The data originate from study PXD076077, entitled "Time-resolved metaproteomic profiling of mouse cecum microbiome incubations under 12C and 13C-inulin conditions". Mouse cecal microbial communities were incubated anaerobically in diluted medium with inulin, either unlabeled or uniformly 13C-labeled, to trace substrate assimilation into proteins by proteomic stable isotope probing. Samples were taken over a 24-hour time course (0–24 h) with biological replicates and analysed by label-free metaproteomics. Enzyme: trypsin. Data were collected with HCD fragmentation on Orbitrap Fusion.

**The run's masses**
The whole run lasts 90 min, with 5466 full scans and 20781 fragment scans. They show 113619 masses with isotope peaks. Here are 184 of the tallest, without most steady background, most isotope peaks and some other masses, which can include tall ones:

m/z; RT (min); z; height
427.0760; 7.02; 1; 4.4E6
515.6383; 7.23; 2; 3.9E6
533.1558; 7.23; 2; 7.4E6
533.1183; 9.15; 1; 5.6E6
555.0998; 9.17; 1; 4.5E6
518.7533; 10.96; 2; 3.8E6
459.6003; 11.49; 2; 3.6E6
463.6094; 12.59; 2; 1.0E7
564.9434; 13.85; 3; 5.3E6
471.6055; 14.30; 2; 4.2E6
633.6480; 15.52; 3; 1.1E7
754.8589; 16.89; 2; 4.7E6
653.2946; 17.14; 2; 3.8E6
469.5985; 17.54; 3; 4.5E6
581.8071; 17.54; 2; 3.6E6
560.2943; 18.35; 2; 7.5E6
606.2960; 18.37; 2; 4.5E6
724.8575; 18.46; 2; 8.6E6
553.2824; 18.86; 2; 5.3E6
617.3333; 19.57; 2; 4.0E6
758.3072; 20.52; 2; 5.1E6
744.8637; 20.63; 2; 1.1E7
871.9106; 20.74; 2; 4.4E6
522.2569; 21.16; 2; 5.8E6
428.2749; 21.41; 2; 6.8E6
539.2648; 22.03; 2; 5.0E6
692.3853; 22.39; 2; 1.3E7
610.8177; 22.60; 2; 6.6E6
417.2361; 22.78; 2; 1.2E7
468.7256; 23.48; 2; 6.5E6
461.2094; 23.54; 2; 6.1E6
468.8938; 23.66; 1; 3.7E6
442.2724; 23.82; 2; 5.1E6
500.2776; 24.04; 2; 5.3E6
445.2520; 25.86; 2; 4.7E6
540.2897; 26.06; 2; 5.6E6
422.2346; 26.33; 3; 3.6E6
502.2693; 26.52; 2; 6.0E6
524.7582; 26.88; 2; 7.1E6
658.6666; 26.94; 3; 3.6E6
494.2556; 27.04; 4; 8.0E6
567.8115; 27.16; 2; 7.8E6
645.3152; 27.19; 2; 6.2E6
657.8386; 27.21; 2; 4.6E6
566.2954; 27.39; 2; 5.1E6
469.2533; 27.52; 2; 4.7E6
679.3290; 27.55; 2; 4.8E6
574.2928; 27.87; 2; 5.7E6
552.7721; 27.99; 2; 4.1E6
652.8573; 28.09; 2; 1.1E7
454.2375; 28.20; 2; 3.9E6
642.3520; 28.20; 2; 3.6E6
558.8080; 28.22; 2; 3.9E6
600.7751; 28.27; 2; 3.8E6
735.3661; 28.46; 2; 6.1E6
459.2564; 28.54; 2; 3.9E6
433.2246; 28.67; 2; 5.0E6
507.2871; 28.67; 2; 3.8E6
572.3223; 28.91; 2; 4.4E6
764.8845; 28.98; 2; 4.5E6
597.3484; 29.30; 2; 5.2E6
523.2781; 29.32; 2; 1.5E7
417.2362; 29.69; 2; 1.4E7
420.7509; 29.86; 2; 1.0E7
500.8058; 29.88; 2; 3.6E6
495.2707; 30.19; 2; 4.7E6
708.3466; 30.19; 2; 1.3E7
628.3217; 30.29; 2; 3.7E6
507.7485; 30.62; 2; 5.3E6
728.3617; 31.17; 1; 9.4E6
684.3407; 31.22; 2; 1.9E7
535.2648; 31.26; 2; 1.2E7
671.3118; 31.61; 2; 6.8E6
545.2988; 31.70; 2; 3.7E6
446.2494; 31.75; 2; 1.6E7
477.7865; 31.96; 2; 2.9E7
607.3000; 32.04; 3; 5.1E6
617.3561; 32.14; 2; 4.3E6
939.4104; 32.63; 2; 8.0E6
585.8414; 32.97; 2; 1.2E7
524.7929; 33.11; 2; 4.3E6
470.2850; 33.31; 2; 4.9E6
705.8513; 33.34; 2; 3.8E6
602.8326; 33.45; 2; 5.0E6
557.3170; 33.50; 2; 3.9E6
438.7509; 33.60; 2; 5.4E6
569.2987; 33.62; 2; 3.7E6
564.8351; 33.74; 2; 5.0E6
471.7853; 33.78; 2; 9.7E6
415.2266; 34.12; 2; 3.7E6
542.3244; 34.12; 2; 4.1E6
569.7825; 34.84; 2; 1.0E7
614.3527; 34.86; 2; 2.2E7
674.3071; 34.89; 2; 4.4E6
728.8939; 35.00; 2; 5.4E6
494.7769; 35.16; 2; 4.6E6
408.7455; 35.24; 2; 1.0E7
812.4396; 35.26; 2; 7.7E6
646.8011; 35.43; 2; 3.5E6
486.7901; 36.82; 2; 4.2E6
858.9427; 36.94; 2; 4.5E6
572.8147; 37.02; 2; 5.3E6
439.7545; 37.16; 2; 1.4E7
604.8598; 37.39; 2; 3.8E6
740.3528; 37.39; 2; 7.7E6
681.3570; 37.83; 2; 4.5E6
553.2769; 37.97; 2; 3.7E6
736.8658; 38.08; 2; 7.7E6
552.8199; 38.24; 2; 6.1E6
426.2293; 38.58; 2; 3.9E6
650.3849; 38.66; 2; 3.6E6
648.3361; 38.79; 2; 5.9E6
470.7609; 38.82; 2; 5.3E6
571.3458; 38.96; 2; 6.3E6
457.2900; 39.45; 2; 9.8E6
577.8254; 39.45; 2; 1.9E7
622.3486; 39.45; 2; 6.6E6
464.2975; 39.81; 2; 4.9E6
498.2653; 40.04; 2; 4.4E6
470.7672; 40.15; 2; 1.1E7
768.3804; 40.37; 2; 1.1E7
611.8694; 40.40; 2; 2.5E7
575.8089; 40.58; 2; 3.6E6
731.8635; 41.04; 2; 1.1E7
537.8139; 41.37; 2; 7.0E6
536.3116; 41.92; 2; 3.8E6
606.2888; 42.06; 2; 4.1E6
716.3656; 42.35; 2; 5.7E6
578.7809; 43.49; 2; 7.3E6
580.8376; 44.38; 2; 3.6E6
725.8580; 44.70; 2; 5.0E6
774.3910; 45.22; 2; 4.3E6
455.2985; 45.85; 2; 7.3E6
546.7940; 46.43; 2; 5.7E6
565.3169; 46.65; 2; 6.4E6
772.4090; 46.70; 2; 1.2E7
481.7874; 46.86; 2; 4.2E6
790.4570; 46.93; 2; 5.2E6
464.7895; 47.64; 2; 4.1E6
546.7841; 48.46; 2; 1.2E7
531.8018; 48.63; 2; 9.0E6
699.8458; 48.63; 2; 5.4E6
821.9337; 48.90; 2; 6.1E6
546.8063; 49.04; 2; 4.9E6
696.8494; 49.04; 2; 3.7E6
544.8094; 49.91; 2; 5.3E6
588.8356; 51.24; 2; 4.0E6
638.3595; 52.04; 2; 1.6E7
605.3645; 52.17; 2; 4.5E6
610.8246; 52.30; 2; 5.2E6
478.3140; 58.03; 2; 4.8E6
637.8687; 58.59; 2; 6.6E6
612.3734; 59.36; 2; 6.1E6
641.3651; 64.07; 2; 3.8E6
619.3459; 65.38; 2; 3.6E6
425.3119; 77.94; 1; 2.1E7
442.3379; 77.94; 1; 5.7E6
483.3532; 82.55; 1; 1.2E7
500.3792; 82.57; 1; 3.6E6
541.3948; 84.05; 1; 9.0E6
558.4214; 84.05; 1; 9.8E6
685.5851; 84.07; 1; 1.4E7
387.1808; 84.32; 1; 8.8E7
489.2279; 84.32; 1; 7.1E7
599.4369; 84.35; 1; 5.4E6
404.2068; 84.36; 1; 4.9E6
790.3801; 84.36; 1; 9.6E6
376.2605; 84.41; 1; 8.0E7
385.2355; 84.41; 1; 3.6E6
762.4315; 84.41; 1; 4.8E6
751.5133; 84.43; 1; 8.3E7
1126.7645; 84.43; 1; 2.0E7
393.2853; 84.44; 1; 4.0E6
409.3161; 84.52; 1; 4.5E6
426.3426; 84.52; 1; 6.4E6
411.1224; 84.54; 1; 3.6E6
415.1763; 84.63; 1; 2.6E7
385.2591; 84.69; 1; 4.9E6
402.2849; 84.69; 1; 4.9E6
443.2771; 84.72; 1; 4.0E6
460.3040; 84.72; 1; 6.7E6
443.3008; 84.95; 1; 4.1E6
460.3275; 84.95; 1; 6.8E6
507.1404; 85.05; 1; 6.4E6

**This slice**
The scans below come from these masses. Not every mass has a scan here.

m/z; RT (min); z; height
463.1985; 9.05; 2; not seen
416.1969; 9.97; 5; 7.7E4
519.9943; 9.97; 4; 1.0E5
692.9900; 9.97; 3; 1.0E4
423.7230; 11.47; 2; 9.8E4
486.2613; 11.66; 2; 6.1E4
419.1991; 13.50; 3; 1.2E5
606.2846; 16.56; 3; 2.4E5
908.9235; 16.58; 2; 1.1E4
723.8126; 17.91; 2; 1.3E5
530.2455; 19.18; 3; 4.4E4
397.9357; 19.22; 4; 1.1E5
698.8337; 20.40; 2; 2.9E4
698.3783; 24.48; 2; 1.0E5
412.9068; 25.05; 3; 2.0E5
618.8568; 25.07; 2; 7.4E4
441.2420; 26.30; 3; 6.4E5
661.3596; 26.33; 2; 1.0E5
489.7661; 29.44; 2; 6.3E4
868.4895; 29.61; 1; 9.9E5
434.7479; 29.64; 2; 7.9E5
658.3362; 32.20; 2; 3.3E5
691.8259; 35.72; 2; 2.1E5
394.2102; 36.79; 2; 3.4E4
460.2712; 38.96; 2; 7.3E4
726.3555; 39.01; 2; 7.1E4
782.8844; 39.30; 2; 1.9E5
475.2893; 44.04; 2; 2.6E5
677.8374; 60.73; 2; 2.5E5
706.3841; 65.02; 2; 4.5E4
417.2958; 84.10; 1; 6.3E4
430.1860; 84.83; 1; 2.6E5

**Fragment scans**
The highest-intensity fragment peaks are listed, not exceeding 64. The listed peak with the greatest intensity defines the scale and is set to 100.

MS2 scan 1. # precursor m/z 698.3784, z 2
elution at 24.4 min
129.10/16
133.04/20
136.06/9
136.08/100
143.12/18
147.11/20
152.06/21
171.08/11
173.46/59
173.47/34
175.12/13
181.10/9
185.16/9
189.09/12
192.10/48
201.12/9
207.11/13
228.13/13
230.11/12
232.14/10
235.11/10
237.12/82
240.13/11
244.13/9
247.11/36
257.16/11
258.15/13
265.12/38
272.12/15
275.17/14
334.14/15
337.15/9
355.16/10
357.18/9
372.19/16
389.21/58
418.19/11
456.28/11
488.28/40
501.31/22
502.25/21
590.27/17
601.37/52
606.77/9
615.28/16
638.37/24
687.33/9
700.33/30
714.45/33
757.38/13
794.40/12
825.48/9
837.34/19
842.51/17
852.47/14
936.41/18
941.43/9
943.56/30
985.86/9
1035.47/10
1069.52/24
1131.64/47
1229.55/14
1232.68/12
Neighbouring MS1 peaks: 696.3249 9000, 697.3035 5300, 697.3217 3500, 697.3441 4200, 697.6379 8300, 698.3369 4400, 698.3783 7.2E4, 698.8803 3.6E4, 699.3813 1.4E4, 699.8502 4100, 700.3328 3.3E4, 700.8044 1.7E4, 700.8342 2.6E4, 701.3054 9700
Match: YTSTTQILVNQK, firm, 99%
What each peak is: 136.08 -> imm. Y | 237.12 -> a2 | 389.21 -> y3 | 601.37 -> y5 | 1131.64 -> y10 | 488.28 -> y4 | 265.12 -> b2 | 247.11 -> b2-H2O | 714.45 -> y6 | 943.56 -> y8 | 147.11 -> y1 | 842.51 -> y7 | 129.10 -> y1-H2O | 372.19 -> y3-NH3 | 334.14 -> b3-H2O | 275.17 -> y2 | 258.15 -> y2-NH3 | 230.11 -> internal TQ | 1232.68 -> y11 | 189.09 -> internal TS | 171.08 -> internal TS-H2O | 257.16 -> y2-H2O | 456.28 -> internal TQIL | 418.19 -> internal STTQ | 825.48 -> y7-NH3

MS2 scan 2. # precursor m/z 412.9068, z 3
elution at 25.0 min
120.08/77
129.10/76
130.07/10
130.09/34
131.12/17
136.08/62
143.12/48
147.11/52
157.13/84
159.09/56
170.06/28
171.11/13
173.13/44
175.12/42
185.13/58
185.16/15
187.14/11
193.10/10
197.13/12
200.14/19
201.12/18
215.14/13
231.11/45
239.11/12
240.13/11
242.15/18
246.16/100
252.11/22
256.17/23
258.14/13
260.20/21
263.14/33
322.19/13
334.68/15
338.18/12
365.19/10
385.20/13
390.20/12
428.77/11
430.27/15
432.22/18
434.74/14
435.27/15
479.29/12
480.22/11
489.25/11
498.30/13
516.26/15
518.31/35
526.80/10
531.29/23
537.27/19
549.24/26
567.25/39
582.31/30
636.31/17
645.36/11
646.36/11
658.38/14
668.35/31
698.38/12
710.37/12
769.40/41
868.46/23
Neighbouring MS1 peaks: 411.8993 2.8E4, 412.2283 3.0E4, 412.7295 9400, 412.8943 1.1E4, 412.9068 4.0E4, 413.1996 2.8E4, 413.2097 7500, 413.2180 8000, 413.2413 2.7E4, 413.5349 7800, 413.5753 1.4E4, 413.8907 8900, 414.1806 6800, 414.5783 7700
Match: LAAIVTHVADAR, firm, 99%
What each peak is: 246.16 -> y2 | 157.13 -> a2 | 185.13 -> b2 | 175.12 -> y1 | 769.40 -> y7 | 668.35 -> y6 | 868.46 -> y8 | 531.29 -> y5 | 256.17 -> b3 | 432.22 -> y4 | 334.68 -> y6++ | 434.74 -> y8++ | 385.20 -> y7++ | 338.18 -> internal VTH | 526.80 -> y10++

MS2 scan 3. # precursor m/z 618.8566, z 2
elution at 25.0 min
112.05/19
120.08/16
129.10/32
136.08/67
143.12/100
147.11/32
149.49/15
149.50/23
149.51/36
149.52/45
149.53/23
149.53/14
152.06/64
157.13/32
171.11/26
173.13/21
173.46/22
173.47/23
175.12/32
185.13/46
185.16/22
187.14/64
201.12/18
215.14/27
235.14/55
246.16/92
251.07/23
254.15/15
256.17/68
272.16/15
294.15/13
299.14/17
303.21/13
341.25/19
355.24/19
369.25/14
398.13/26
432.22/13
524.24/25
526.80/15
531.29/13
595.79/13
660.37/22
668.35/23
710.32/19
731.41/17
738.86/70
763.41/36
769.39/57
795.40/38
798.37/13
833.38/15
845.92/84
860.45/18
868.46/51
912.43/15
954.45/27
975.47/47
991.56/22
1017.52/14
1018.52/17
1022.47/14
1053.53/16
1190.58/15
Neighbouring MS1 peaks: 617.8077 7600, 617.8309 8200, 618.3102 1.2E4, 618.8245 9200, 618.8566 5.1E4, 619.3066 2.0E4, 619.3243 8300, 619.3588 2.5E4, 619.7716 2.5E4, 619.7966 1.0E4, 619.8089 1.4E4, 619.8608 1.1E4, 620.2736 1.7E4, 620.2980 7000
The same neutral mass as scan 2, at another charge and at about the same time. Shared peaks include that scan's y1, y2, y4, y5, y6, y7, y8 and y10++.
Match: LAAIVTHVADAR, firm, 99%
What each peak is: 246.16 -> y2 | 256.17 -> b3 | 769.39 -> y7 | 868.46 -> y8 | 185.13 -> b2 | 175.12 -> y1 | 157.13 -> a2 | 668.35 -> y6 | 991.56 -> b10 | 355.24 -> internal AAIV | 341.25 -> a4 | 526.80 -> y10++ | 369.25 -> b4 | 432.22 -> y4 | 531.29 -> y5

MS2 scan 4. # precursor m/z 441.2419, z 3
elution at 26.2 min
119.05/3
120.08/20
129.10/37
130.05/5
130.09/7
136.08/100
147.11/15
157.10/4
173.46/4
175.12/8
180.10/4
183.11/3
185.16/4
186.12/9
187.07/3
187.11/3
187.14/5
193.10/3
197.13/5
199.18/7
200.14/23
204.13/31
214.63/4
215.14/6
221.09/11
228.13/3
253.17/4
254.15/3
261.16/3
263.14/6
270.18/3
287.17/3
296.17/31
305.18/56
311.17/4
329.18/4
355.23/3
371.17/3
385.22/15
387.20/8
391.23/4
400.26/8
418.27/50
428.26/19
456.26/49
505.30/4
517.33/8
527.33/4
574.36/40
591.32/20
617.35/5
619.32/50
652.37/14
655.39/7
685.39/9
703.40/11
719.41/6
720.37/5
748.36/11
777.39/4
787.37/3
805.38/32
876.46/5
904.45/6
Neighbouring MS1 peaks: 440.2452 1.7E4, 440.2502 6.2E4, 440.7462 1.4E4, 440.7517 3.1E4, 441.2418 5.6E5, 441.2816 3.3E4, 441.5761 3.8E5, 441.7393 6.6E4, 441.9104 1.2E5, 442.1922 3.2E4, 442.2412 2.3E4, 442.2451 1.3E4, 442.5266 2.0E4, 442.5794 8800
Match: LRN(+0.98)SFEGVLTGK, good, 95%
What each peak is: 305.18 -> y3 | 619.32 -> b5 | 418.27 -> y4 | 574.36 -> y6 | 129.10 -> y1-H2O | 805.38 -> b7 | 204.13 -> y2 | 591.32 -> a5 | 120.08 -> imm. F | 147.11 -> y1 | 385.22 -> b3 | 703.40 -> y7 | 748.36 -> b6 | 685.39 -> y7-H2O | 186.12 -> y2-H2O | 517.33 -> y5 | 400.26 -> y4-H2O | 130.09 -> y1-NH3 | 904.45 -> b8 | 215.14 -> internal LT | 197.13 -> internal LT-H2O | 187.14 -> internal LT-CO | 876.46 -> a8 | 720.37 -> a6 | 777.39 -> a7 | 253.17 -> b2-NH3 | 157.10 -> internal GV | 787.37 -> b7-H2O | 287.17 -> y3-H2O | 187.11 -> y2-NH3 | 270.18 -> internal GVL | 187.07 -> internal EG

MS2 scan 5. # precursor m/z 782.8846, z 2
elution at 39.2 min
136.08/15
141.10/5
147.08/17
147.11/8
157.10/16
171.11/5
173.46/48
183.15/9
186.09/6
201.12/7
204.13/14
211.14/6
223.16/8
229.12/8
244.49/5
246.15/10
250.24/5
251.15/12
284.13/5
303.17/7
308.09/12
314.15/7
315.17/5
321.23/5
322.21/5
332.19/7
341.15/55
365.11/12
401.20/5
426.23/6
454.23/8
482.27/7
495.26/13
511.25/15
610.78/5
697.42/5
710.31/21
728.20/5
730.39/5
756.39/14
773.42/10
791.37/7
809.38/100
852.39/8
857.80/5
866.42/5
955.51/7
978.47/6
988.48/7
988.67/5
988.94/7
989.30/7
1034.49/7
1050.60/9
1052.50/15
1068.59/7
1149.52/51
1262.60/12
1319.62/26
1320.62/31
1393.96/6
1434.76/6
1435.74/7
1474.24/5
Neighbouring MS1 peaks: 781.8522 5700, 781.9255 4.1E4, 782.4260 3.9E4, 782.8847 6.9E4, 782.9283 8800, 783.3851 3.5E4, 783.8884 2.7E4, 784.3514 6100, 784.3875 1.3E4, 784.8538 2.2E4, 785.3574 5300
Match: HIGADTDVPAGDIGVGA, firm, 99%
What each peak is: 809.38 -> b8 | 341.15 -> internal PAGD | 1149.52 -> b12 | 1320.62 -> b14 isotope | 1319.62 -> b14 | 710.31 -> b7 | 147.08 -> y2 | 511.25 -> internal PAGDIG | 756.39 -> y9 | 251.15 -> b2 | 1262.60 -> b13 | 246.15 -> y3 | 223.16 -> a2 | 454.23 -> internal PAGDI | 791.37 -> b8-H2O | 303.17 -> y4 | 1034.49 -> b11

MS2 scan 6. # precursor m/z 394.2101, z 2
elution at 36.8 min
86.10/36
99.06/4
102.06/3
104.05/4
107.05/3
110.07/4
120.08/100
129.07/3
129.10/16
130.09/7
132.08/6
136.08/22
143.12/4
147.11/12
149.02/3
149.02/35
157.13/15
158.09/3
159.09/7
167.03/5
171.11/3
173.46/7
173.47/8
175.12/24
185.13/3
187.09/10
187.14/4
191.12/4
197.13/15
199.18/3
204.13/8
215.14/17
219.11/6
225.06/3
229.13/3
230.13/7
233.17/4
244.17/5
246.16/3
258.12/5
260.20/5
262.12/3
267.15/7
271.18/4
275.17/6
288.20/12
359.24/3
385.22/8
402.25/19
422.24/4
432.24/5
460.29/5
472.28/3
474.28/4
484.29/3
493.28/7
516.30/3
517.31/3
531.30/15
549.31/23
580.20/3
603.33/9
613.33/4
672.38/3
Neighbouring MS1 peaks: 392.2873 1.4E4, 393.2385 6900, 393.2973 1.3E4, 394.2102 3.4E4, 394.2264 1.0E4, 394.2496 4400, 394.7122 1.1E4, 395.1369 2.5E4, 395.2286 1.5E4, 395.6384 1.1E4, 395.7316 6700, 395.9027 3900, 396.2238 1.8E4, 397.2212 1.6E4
Match: FFAFAGK, firm, 98%
What each peak is: 120.08 -> imm. F | 129.10 -> y1-H2O | 147.11 -> y1 | 204.13 -> y2 | 267.15 -> a2 | 493.28 -> y5 | 130.09 -> y1-NH3 | 275.17 -> y3 | 422.24 -> y4

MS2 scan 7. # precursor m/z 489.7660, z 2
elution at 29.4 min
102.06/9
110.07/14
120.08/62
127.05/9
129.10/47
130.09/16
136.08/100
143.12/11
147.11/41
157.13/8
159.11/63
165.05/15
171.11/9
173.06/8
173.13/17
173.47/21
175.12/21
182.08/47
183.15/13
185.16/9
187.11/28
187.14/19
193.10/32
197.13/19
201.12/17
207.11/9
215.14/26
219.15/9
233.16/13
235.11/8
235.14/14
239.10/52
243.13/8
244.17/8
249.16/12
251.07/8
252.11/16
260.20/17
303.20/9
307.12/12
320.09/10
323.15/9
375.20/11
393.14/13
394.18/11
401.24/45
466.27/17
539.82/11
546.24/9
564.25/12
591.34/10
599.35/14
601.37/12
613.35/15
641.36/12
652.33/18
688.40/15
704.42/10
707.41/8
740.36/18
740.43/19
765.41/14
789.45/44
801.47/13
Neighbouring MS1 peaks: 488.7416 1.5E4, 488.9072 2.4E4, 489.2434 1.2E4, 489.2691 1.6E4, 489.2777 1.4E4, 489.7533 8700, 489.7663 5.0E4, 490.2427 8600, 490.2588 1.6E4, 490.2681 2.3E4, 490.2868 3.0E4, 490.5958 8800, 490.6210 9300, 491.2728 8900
Match: not identified

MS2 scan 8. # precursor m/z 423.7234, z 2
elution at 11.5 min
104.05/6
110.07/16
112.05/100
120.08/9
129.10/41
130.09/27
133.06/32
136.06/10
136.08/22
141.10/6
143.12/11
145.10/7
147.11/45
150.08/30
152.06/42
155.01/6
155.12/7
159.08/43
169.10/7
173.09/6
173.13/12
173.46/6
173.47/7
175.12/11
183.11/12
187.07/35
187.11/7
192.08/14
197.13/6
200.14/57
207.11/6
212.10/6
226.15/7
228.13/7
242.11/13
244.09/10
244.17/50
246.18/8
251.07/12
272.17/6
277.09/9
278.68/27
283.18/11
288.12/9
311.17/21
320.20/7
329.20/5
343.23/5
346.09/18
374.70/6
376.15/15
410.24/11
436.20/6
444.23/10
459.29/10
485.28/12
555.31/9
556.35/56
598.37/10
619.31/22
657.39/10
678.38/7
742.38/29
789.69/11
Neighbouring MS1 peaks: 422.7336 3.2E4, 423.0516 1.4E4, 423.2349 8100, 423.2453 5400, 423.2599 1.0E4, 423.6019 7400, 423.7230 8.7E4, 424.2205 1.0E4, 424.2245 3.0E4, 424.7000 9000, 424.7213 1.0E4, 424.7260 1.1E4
Match: NIM(+15.99)EVPK, firm, 98%
What each peak is: 200.14 -> a2 | 244.17 -> y2 | 147.11 -> y1 | 129.10 -> y1-H2O | 130.09 -> y1-NH3 | 619.31 -> y5 | 311.17 -> b3-CH4SO | 555.31 -> y5-CH4SO | 228.13 -> b2 | 226.15 -> y2-H2O | 104.05 -> imm. M | 343.23 -> y3

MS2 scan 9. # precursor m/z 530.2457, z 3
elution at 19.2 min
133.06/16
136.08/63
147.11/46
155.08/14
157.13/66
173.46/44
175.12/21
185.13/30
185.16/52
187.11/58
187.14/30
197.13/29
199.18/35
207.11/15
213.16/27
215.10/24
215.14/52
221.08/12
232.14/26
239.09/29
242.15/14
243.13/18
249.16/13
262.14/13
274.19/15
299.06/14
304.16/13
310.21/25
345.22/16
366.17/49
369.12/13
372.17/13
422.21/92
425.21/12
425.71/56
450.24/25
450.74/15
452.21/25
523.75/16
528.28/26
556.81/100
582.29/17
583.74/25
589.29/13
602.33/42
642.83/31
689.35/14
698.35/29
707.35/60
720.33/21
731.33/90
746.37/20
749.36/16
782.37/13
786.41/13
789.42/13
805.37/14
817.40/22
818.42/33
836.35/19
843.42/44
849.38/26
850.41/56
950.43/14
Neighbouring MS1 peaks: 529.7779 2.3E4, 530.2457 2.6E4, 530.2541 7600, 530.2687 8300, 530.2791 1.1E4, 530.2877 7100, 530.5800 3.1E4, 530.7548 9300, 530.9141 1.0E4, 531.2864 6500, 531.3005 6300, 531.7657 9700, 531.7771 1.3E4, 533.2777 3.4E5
Match: YAHMDAPGHADYIK, tentative, 60%
What each peak is: 136.08 -> imm. Y | 147.11 -> y1 | 452.21 -> y12+++ | 583.74 -> b11++ | 207.11 -> a2 | 372.17 -> b3

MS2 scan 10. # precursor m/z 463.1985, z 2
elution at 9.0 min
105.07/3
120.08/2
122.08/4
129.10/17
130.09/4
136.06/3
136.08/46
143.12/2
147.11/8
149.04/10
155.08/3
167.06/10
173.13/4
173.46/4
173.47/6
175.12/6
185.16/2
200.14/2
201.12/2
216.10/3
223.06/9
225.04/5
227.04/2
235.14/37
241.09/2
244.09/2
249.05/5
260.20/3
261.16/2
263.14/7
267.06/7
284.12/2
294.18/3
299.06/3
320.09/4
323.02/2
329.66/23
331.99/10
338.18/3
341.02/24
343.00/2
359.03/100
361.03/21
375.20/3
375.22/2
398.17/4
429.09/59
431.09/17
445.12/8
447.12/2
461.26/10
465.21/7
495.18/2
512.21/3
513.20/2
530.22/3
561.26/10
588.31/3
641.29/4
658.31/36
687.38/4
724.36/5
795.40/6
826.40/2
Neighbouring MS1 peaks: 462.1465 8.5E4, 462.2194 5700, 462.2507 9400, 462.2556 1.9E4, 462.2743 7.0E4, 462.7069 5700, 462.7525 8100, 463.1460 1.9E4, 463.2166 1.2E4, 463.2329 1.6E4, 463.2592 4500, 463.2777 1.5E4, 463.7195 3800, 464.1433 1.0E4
Match: unidentified

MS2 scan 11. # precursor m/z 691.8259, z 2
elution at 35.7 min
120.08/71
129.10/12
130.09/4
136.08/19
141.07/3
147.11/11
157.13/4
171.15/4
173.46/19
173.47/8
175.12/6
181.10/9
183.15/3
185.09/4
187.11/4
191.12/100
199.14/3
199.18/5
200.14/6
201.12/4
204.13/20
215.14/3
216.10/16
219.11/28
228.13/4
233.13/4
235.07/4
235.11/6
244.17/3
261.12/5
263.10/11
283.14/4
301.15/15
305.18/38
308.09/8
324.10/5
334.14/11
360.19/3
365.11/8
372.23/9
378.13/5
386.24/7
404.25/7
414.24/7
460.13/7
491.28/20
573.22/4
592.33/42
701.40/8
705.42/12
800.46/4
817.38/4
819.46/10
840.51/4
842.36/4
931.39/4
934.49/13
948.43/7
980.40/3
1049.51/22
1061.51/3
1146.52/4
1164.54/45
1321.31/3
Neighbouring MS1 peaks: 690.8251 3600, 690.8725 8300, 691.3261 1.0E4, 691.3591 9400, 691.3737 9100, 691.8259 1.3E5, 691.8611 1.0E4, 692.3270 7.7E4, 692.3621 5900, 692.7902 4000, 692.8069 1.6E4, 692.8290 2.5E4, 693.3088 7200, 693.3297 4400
Match: AFDDDNITSVTGK, firm, 99%
What each peak is: 191.12 -> a2 | 120.08 -> imm. F | 1164.54 -> y11 | 592.33 -> y6 | 305.18 -> y3 | 219.11 -> b2 | 1049.51 -> y10 | 491.28 -> y5 | 204.13 -> y2 | 934.49 -> y9 | 129.10 -> y1-H2O | 705.42 -> y7 | 334.14 -> b3 | 147.11 -> y1 | 263.10 -> internal FD | 819.46 -> y8 | 404.25 -> y4 | 386.24 -> y4-H2O | 460.13 -> internal DDDN | 200.14 -> internal NI-CO | 235.11 -> internal FD-CO | 378.13 -> internal FDD | 201.12 -> internal VT | 187.11 -> y2-NH3 | 228.13 -> internal NI | 130.09 -> y1-NH3 | 1146.52 -> y11-H2O | 215.14 -> internal IT

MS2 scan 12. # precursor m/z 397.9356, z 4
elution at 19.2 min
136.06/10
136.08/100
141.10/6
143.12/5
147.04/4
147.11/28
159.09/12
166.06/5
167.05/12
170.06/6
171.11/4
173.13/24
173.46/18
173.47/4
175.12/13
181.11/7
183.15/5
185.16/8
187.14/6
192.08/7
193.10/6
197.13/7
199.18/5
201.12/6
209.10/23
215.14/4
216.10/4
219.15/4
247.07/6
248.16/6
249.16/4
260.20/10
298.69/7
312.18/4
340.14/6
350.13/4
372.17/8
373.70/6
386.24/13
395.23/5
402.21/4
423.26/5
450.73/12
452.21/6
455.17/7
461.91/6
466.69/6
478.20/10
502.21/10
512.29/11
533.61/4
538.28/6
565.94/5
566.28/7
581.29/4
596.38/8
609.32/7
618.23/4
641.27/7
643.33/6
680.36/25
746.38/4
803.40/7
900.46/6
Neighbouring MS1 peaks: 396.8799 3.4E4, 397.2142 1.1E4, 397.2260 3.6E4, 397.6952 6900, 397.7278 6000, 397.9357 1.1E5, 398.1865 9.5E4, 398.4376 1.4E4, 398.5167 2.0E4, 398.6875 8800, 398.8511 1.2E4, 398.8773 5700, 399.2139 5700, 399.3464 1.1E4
Match: YAHMDAPGHADYIK, firm, 99%
What each peak is: 136.08 -> imm. Y | 147.11 -> y1 | 450.73 -> y8++ | 478.20 -> internal PGHAD | 260.20 -> y2 | 372.17 -> b3 | 455.17 -> internal AHMD | 641.27 -> internal PGHADY | 803.40 -> y7 | 609.32 -> y5 | 340.14 -> internal AHM | 900.46 -> y8 | 373.70 -> y6++ | 452.21 -> y12+++ | 423.26 -> y3 | 402.21 -> y7++ | 350.13 -> internal ADY | 746.38 -> y6 | 618.23 -> b5

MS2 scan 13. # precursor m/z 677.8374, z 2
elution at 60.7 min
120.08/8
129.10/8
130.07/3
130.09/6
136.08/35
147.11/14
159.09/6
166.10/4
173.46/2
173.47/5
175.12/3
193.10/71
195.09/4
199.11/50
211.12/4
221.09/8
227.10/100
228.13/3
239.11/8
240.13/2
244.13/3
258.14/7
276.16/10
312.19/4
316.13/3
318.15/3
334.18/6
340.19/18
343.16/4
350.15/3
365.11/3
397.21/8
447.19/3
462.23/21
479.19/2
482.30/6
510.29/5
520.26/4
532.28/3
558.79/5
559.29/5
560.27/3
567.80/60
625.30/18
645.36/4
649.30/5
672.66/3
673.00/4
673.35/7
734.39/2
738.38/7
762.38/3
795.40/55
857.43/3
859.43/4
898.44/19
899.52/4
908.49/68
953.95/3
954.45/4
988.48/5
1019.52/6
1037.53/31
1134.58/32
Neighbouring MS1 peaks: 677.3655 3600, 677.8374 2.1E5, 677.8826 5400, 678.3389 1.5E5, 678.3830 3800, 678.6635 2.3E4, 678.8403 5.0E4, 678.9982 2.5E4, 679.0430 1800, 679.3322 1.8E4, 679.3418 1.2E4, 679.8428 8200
Match: GYPEIGLYWEK, firm, 99%
What each peak is: 227.10 -> internal PE | 193.10 -> a2 | 908.49 -> y7 | 567.80 -> y9++ | 795.40 -> y6 | 199.11 -> internal PE-CO | 136.08 -> imm. Y | 1134.58 -> y9 | 1037.53 -> y8 | 462.23 -> y3 | 625.30 -> y4 | 340.19 -> internal PEI | 147.11 -> y1 | 276.16 -> y2 | 397.21 -> internal PEIG | 221.09 -> b2 | 129.10 -> y1-H2O | 738.38 -> y5 | 258.14 -> y2-H2O | 673.35 -> internal PEIGLY | 1019.52 -> y8-H2O | 159.09 -> imm. W | 334.18 -> internal GLY | 130.09 -> y1-NH3 | 510.29 -> internal PEIGL | 559.29 -> y9-H2O++ isotope | 558.79 -> y9-H2O++ | 520.26 -> internal GLYW | 532.28 -> a5 | 316.13 -> internal WE | 560.27 -> b5 | 447.19 -> b4 | 318.15 -> b3 | 350.15 -> internal YW | 479.19 -> internal YWE

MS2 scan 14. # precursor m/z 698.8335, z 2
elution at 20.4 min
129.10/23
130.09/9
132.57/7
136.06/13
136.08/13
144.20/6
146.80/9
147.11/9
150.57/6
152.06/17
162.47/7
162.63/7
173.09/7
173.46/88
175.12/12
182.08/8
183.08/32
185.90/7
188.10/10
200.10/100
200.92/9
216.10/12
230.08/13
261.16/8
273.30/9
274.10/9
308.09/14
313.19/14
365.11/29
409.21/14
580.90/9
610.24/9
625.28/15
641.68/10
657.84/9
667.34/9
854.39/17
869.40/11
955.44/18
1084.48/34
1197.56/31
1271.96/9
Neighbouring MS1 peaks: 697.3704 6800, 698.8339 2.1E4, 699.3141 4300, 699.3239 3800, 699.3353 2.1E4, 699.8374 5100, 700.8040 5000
Match: AQIETTQSEFDK, firm, 99%
What each peak is: 200.10 -> b2 | 1084.48 -> y9 | 183.08 -> b2-NH3 | 1197.56 -> y10 | 129.10 -> y1-H2O | 955.44 -> y8 | 854.39 -> y7 | 625.28 -> y5 | 313.19 -> b3 | 409.21 -> y3 | 216.10 -> internal QS | 188.10 -> internal QS-CO | 147.11 -> y1 | 130.09 -> y1-NH3

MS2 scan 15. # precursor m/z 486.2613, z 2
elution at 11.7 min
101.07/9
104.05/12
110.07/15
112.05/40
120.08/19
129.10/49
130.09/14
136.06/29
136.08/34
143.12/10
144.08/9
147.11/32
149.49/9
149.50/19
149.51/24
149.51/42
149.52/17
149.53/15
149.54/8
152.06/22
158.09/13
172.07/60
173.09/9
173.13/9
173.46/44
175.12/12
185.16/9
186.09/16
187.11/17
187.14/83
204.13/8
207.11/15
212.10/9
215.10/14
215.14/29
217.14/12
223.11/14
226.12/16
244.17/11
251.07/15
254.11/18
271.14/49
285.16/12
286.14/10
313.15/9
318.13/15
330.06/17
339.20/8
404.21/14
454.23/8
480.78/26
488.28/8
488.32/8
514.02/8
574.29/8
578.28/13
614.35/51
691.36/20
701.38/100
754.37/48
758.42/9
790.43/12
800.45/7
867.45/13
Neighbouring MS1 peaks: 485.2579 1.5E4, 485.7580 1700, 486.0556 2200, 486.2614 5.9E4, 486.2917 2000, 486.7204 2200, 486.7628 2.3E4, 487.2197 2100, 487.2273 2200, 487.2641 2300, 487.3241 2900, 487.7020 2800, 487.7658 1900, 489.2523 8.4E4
Match: NGVSPIQEK, firm, 99%
What each peak is: 701.38 -> y6 | 172.07 -> b2 | 614.35 -> y5 | 129.10 -> y1-H2O | 271.14 -> b3 | 147.11 -> y1 | 254.11 -> b3-NH3 | 404.21 -> y3 | 130.09 -> y1-NH3 | 101.07 -> imm. Q | 144.08 -> a2 | 339.20 -> internal PIQ | 800.45 -> y7

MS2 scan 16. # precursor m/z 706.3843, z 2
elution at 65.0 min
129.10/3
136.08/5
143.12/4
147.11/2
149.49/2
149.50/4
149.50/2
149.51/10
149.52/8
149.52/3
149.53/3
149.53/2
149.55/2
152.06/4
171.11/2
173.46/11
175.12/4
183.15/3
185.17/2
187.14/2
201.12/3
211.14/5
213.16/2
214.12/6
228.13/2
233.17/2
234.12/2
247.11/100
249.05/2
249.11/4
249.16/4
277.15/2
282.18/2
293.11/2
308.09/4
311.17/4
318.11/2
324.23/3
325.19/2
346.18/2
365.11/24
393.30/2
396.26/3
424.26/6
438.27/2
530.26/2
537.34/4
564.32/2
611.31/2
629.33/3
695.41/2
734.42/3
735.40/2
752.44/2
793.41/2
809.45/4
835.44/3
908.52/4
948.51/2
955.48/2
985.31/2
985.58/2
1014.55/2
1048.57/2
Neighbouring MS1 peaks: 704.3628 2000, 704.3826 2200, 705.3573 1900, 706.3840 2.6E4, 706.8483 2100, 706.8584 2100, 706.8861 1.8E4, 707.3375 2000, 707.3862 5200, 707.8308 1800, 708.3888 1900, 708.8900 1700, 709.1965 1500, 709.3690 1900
Match: VNPLIGSAGVSAVPM, firm, 99%
What each peak is: 247.11 -> y2 | 424.26 -> b4 | 214.12 -> b2 | 211.14 -> internal PL | 809.45 -> b9 | 537.34 -> b5 | 908.52 -> b10 | 311.17 -> b3 | 143.12 -> internal IG-CO | 396.26 -> a4 | 183.15 -> internal PL-CO | 324.23 -> internal PLI | 734.42 -> b8-H2O | 171.11 -> internal IG | 752.44 -> b8 | 438.27 -> internal NPLI | 325.19 -> internal NPL | 346.18 -> y3 | 228.13 -> internal AGV

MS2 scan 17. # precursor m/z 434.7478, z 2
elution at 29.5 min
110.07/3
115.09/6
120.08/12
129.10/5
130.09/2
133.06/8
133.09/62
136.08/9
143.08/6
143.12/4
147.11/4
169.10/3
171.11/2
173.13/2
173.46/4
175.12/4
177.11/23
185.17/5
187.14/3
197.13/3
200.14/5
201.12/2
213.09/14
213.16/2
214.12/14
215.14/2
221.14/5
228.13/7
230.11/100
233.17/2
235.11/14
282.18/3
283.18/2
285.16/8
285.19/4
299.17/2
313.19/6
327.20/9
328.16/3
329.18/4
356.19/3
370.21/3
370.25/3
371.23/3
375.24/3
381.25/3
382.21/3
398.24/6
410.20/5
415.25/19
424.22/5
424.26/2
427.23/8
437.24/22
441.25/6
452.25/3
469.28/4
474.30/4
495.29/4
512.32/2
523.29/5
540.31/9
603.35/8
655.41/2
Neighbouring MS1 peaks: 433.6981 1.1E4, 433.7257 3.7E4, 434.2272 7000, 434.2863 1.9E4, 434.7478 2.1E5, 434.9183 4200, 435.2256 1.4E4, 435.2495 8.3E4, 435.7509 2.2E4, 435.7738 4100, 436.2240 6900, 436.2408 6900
Match: AAAVNIVPN, firm, 99%
What each peak is: 230.11 -> y2 | 214.12 -> b3 | 213.09 -> y2-NH3 | 540.31 -> b6 | 327.20 -> internal VNI | 133.06 -> y1 | 427.23 -> b5 | 285.16 -> internal AVN | 313.19 -> b4 | 143.08 -> b2 | 115.09 -> a2 | 398.24 -> internal AVNI | 523.29 -> b6-NH3 | 410.20 -> b5-NH3 | 285.19 -> a4 | 329.18 -> y3 | 356.19 -> internal AAVN | 512.32 -> a6 | 424.26 -> y4-H2O

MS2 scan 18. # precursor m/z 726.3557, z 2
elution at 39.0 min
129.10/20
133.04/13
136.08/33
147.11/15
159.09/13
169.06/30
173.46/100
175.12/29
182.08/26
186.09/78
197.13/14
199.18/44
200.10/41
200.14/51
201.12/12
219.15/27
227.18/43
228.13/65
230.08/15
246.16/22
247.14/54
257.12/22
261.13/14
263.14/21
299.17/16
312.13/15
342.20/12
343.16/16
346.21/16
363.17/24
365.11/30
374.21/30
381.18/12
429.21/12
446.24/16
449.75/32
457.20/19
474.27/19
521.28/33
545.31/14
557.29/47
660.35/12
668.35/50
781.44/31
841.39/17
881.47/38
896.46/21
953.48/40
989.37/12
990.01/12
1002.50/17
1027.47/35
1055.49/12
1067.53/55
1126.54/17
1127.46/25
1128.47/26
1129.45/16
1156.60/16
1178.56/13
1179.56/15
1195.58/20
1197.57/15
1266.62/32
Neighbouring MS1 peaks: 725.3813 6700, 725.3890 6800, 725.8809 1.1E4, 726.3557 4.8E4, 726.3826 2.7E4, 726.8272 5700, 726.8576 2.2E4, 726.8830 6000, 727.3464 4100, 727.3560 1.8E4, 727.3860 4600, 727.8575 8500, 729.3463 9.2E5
Match: GQAQNGDIFFQAR, firm, 99%
What each peak is: 186.09 -> b2 | 1067.53 -> y9 | 668.35 -> y5 | 953.48 -> y8 | 521.28 -> y4 | 1266.62 -> y11 | 781.44 -> y6 | 169.06 -> b2-NH3 | 374.21 -> y3 | 175.12 -> y1 | 246.16 -> y2 | 257.12 -> b3 | 896.46 -> y7 | 1195.58 -> y10 | 1179.56 -> y10-NH3 isotope | 1178.56 -> y10-NH3

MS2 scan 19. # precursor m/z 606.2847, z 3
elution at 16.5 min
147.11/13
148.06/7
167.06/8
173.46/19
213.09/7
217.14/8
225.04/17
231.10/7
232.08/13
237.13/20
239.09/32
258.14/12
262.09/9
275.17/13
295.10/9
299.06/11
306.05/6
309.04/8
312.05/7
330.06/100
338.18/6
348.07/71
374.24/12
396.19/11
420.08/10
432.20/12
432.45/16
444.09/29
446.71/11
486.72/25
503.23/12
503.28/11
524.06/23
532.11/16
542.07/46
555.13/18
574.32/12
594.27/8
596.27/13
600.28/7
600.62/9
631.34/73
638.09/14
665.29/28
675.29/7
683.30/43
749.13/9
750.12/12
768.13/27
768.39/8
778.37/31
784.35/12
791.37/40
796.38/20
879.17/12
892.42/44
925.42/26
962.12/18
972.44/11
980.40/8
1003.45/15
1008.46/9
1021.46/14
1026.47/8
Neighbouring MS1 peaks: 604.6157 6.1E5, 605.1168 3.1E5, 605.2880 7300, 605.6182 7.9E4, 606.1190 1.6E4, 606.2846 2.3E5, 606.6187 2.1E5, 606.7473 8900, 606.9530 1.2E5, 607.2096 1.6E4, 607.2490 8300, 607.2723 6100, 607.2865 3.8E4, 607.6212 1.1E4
Match: VHTEESIETC(+57.02)GAEVQK, firm, 99%
What each peak is: 631.34 -> y6 | 892.42 -> y8 | 683.30 -> b6 | 791.37 -> y7 | 778.37 -> b7-H2O | 665.29 -> b6-H2O | 925.42 -> b8 | 237.13 -> b2 | 796.38 -> b7 | 1003.45 -> y9-H2O | 1021.46 -> y9 | 147.11 -> y1 | 275.17 -> y2 | 596.27 -> b5 | 258.14 -> y2-NH3 | 574.32 -> y5 | 374.24 -> y3 | 446.71 -> y8++ | 503.28 -> y4 | 396.19 -> y7++ | 262.09 -> internal TC(+57.02) | 1008.46 -> b9-H2O | 600.62 -> p-H2O+++ isotope | 1026.47 -> b9 | 768.39 -> a7 | 231.10 -> internal TE | 600.28 -> p-H2O+++ | 213.09 -> internal TE-H2O | 338.18 -> b3

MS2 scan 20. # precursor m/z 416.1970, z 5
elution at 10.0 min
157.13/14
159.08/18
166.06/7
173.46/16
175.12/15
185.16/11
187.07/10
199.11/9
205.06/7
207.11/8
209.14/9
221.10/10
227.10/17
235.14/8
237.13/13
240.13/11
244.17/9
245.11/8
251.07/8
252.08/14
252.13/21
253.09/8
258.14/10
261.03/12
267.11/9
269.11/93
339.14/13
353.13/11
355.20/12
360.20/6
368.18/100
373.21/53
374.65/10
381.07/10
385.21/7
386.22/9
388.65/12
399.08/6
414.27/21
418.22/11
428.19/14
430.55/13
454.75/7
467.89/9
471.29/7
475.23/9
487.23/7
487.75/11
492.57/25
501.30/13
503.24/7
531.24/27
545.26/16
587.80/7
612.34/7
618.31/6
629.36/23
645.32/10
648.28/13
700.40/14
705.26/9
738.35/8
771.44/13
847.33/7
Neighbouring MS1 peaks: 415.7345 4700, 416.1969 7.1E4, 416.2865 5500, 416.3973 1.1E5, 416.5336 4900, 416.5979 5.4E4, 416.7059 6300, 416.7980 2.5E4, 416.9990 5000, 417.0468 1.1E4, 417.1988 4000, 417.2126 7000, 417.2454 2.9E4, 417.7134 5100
Match: MHVYAGEDHEHAAQKPEK, firm, 99%
What each peak is: 368.18 -> b3 | 269.11 -> b2 | 373.21 -> y3 | 531.24 -> b4 | 492.57 -> y13+++ | 629.36 -> y5 | 159.08 -> internal GE-CO | 227.10 -> internal PE | 700.40 -> y6 | 237.13 -> internal HV | 501.30 -> y4 | 771.44 -> y7 | 430.55 -> y11+++ | 355.20 -> y3-H2O | 258.14 -> y2-H2O | 187.07 -> internal GE | 645.32 -> y11++ | 267.11 -> internal HE | 209.14 -> internal HV-CO | 199.11 -> internal PE-CO | 386.22 -> y7++ | 253.09 -> internal DH | 738.35 -> y13++ | 587.80 -> y10++ | 503.24 -> a4 | 612.34 -> y5-NH3 | 454.75 -> y8++

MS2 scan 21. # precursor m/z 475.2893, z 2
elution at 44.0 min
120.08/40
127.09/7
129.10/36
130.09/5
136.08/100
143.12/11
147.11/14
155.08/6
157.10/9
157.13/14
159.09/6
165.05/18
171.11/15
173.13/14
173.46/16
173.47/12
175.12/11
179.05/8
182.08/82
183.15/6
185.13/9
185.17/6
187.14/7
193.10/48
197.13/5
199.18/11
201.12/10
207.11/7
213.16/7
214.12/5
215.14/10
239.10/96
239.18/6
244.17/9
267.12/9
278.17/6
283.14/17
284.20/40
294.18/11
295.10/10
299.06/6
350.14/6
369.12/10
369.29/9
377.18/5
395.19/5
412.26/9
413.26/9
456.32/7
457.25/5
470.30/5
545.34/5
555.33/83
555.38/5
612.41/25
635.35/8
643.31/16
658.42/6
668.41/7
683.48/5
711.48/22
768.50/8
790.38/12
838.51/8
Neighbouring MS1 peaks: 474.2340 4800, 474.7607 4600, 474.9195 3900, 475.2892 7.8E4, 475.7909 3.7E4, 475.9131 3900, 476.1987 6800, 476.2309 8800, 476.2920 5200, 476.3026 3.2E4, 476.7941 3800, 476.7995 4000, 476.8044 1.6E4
Match: KLTLVGVGY, firm, 99%
What each peak is: 136.08 -> imm. Y | 239.10 -> y2 | 182.08 -> y1 | 612.41 -> b6 | 711.48 -> b7 | 768.50 -> b8 | 456.32 -> b4 | 395.19 -> y4 | 683.48 -> a7 | 214.12 -> internal GVG | 377.18 -> y4-H2O

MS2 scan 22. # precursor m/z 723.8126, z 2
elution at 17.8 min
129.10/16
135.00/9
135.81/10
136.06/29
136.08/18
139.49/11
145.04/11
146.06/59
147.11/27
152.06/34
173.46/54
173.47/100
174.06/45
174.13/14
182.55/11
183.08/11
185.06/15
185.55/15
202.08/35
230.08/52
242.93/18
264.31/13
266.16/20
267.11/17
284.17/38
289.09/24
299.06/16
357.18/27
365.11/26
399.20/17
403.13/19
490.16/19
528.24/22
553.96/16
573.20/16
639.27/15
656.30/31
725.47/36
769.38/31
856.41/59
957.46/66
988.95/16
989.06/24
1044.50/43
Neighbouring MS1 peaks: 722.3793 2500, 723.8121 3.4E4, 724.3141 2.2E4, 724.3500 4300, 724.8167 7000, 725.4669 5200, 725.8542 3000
Match: (+42.01)-MDNSTSLQEDHK, firm, 99%
What each peak is: 957.46 -> y8 | 856.41 -> y7 | 146.06 -> a1 | 230.08 -> internal DN | 174.06 -> b1 | 1044.50 -> y9 | 284.17 -> y2 | 202.08 -> internal NS | 769.38 -> y6 | 656.30 -> y5 | 147.11 -> y1 | 289.09 -> b2 | 528.24 -> y4 | 266.16 -> y2-H2O | 490.16 -> b4 | 403.13 -> b3 | 399.20 -> y3 | 573.20 -> b5-H2O | 129.10 -> y1-H2O | 639.27 -> y5-NH3

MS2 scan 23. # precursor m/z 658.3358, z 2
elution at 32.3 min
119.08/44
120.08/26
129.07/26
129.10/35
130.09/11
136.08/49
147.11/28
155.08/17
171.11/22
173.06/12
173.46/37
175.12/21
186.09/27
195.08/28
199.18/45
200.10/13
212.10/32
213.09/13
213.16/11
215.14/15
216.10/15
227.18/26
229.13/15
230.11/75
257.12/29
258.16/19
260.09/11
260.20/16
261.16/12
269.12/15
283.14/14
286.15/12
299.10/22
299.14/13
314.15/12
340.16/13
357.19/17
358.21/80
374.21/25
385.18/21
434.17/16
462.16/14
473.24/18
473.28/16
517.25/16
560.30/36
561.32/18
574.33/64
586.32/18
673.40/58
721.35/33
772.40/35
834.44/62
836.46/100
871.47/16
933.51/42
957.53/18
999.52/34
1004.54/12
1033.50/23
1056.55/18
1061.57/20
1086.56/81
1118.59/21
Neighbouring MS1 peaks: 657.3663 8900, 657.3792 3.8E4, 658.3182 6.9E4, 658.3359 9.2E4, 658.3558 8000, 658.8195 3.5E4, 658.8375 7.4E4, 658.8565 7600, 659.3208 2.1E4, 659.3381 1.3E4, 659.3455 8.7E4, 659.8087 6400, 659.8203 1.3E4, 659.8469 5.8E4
Match: TQSGAVWLDPNK, firm, 99%
What each peak is: 1086.56 -> y10 | 358.21 -> y3 | 230.11 -> b2 | 772.40 -> y6 | 129.10 -> y1-H2O | 999.52 -> y9 | 212.10 -> b2-H2O | 147.11 -> y1 | 586.32 -> y5 | 473.24 -> y4 | 871.47 -> y7 | 216.10 -> internal SGA | 299.14 -> b3-H2O | 213.09 -> b2-NH3 | 261.16 -> y2 | 130.09 -> y1-NH3

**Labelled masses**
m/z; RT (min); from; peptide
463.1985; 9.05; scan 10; unknown
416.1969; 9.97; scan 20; MHVYAGEDHEHAAQKPEK
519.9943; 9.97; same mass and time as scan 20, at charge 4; MHVYAGEDHEHAAQKPEK
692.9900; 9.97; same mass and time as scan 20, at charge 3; MHVYAGEDHEHAAQKPEK
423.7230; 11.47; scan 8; NIM(+15.99)EVPK
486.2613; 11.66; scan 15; NGVSPIQEK
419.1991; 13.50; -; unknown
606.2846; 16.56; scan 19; VHTEESIETC(+57.02)GAEVQK
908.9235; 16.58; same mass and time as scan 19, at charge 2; VHTEESIETC(+57.02)GAEVQK
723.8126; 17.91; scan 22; (+42.01)-MDNSTSLQEDHK
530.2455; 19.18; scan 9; YAHMDAPGHADYIK (uncertain)
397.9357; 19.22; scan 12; YAHMDAPGHADYIK
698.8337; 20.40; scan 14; AQIETTQSEFDK
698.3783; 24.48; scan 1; YTSTTQILVNQK
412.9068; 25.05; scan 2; LAAIVTHVADAR
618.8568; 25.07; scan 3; LAAIVTHVADAR
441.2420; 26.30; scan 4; LRN(+0.98)SFEGVLTGK
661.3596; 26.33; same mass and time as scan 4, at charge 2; LRN(+0.98)SFEGVLTGK
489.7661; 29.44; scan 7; unknown
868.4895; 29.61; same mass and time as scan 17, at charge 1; AAAVNIVPN
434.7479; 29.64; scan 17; AAAVNIVPN
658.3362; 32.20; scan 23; TQSGAVWLDPNK
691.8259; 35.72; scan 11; AFDDDNITSVTGK
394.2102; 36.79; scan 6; FFAFAGK
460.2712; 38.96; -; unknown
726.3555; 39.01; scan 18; GQAQNGDIFFQAR
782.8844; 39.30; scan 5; HIGADTDVPAGDIGVGA
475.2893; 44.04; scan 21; KLTLVGVGY
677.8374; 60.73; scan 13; GYPEIGLYWEK
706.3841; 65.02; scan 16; VNPLIGSAGVSAVPM
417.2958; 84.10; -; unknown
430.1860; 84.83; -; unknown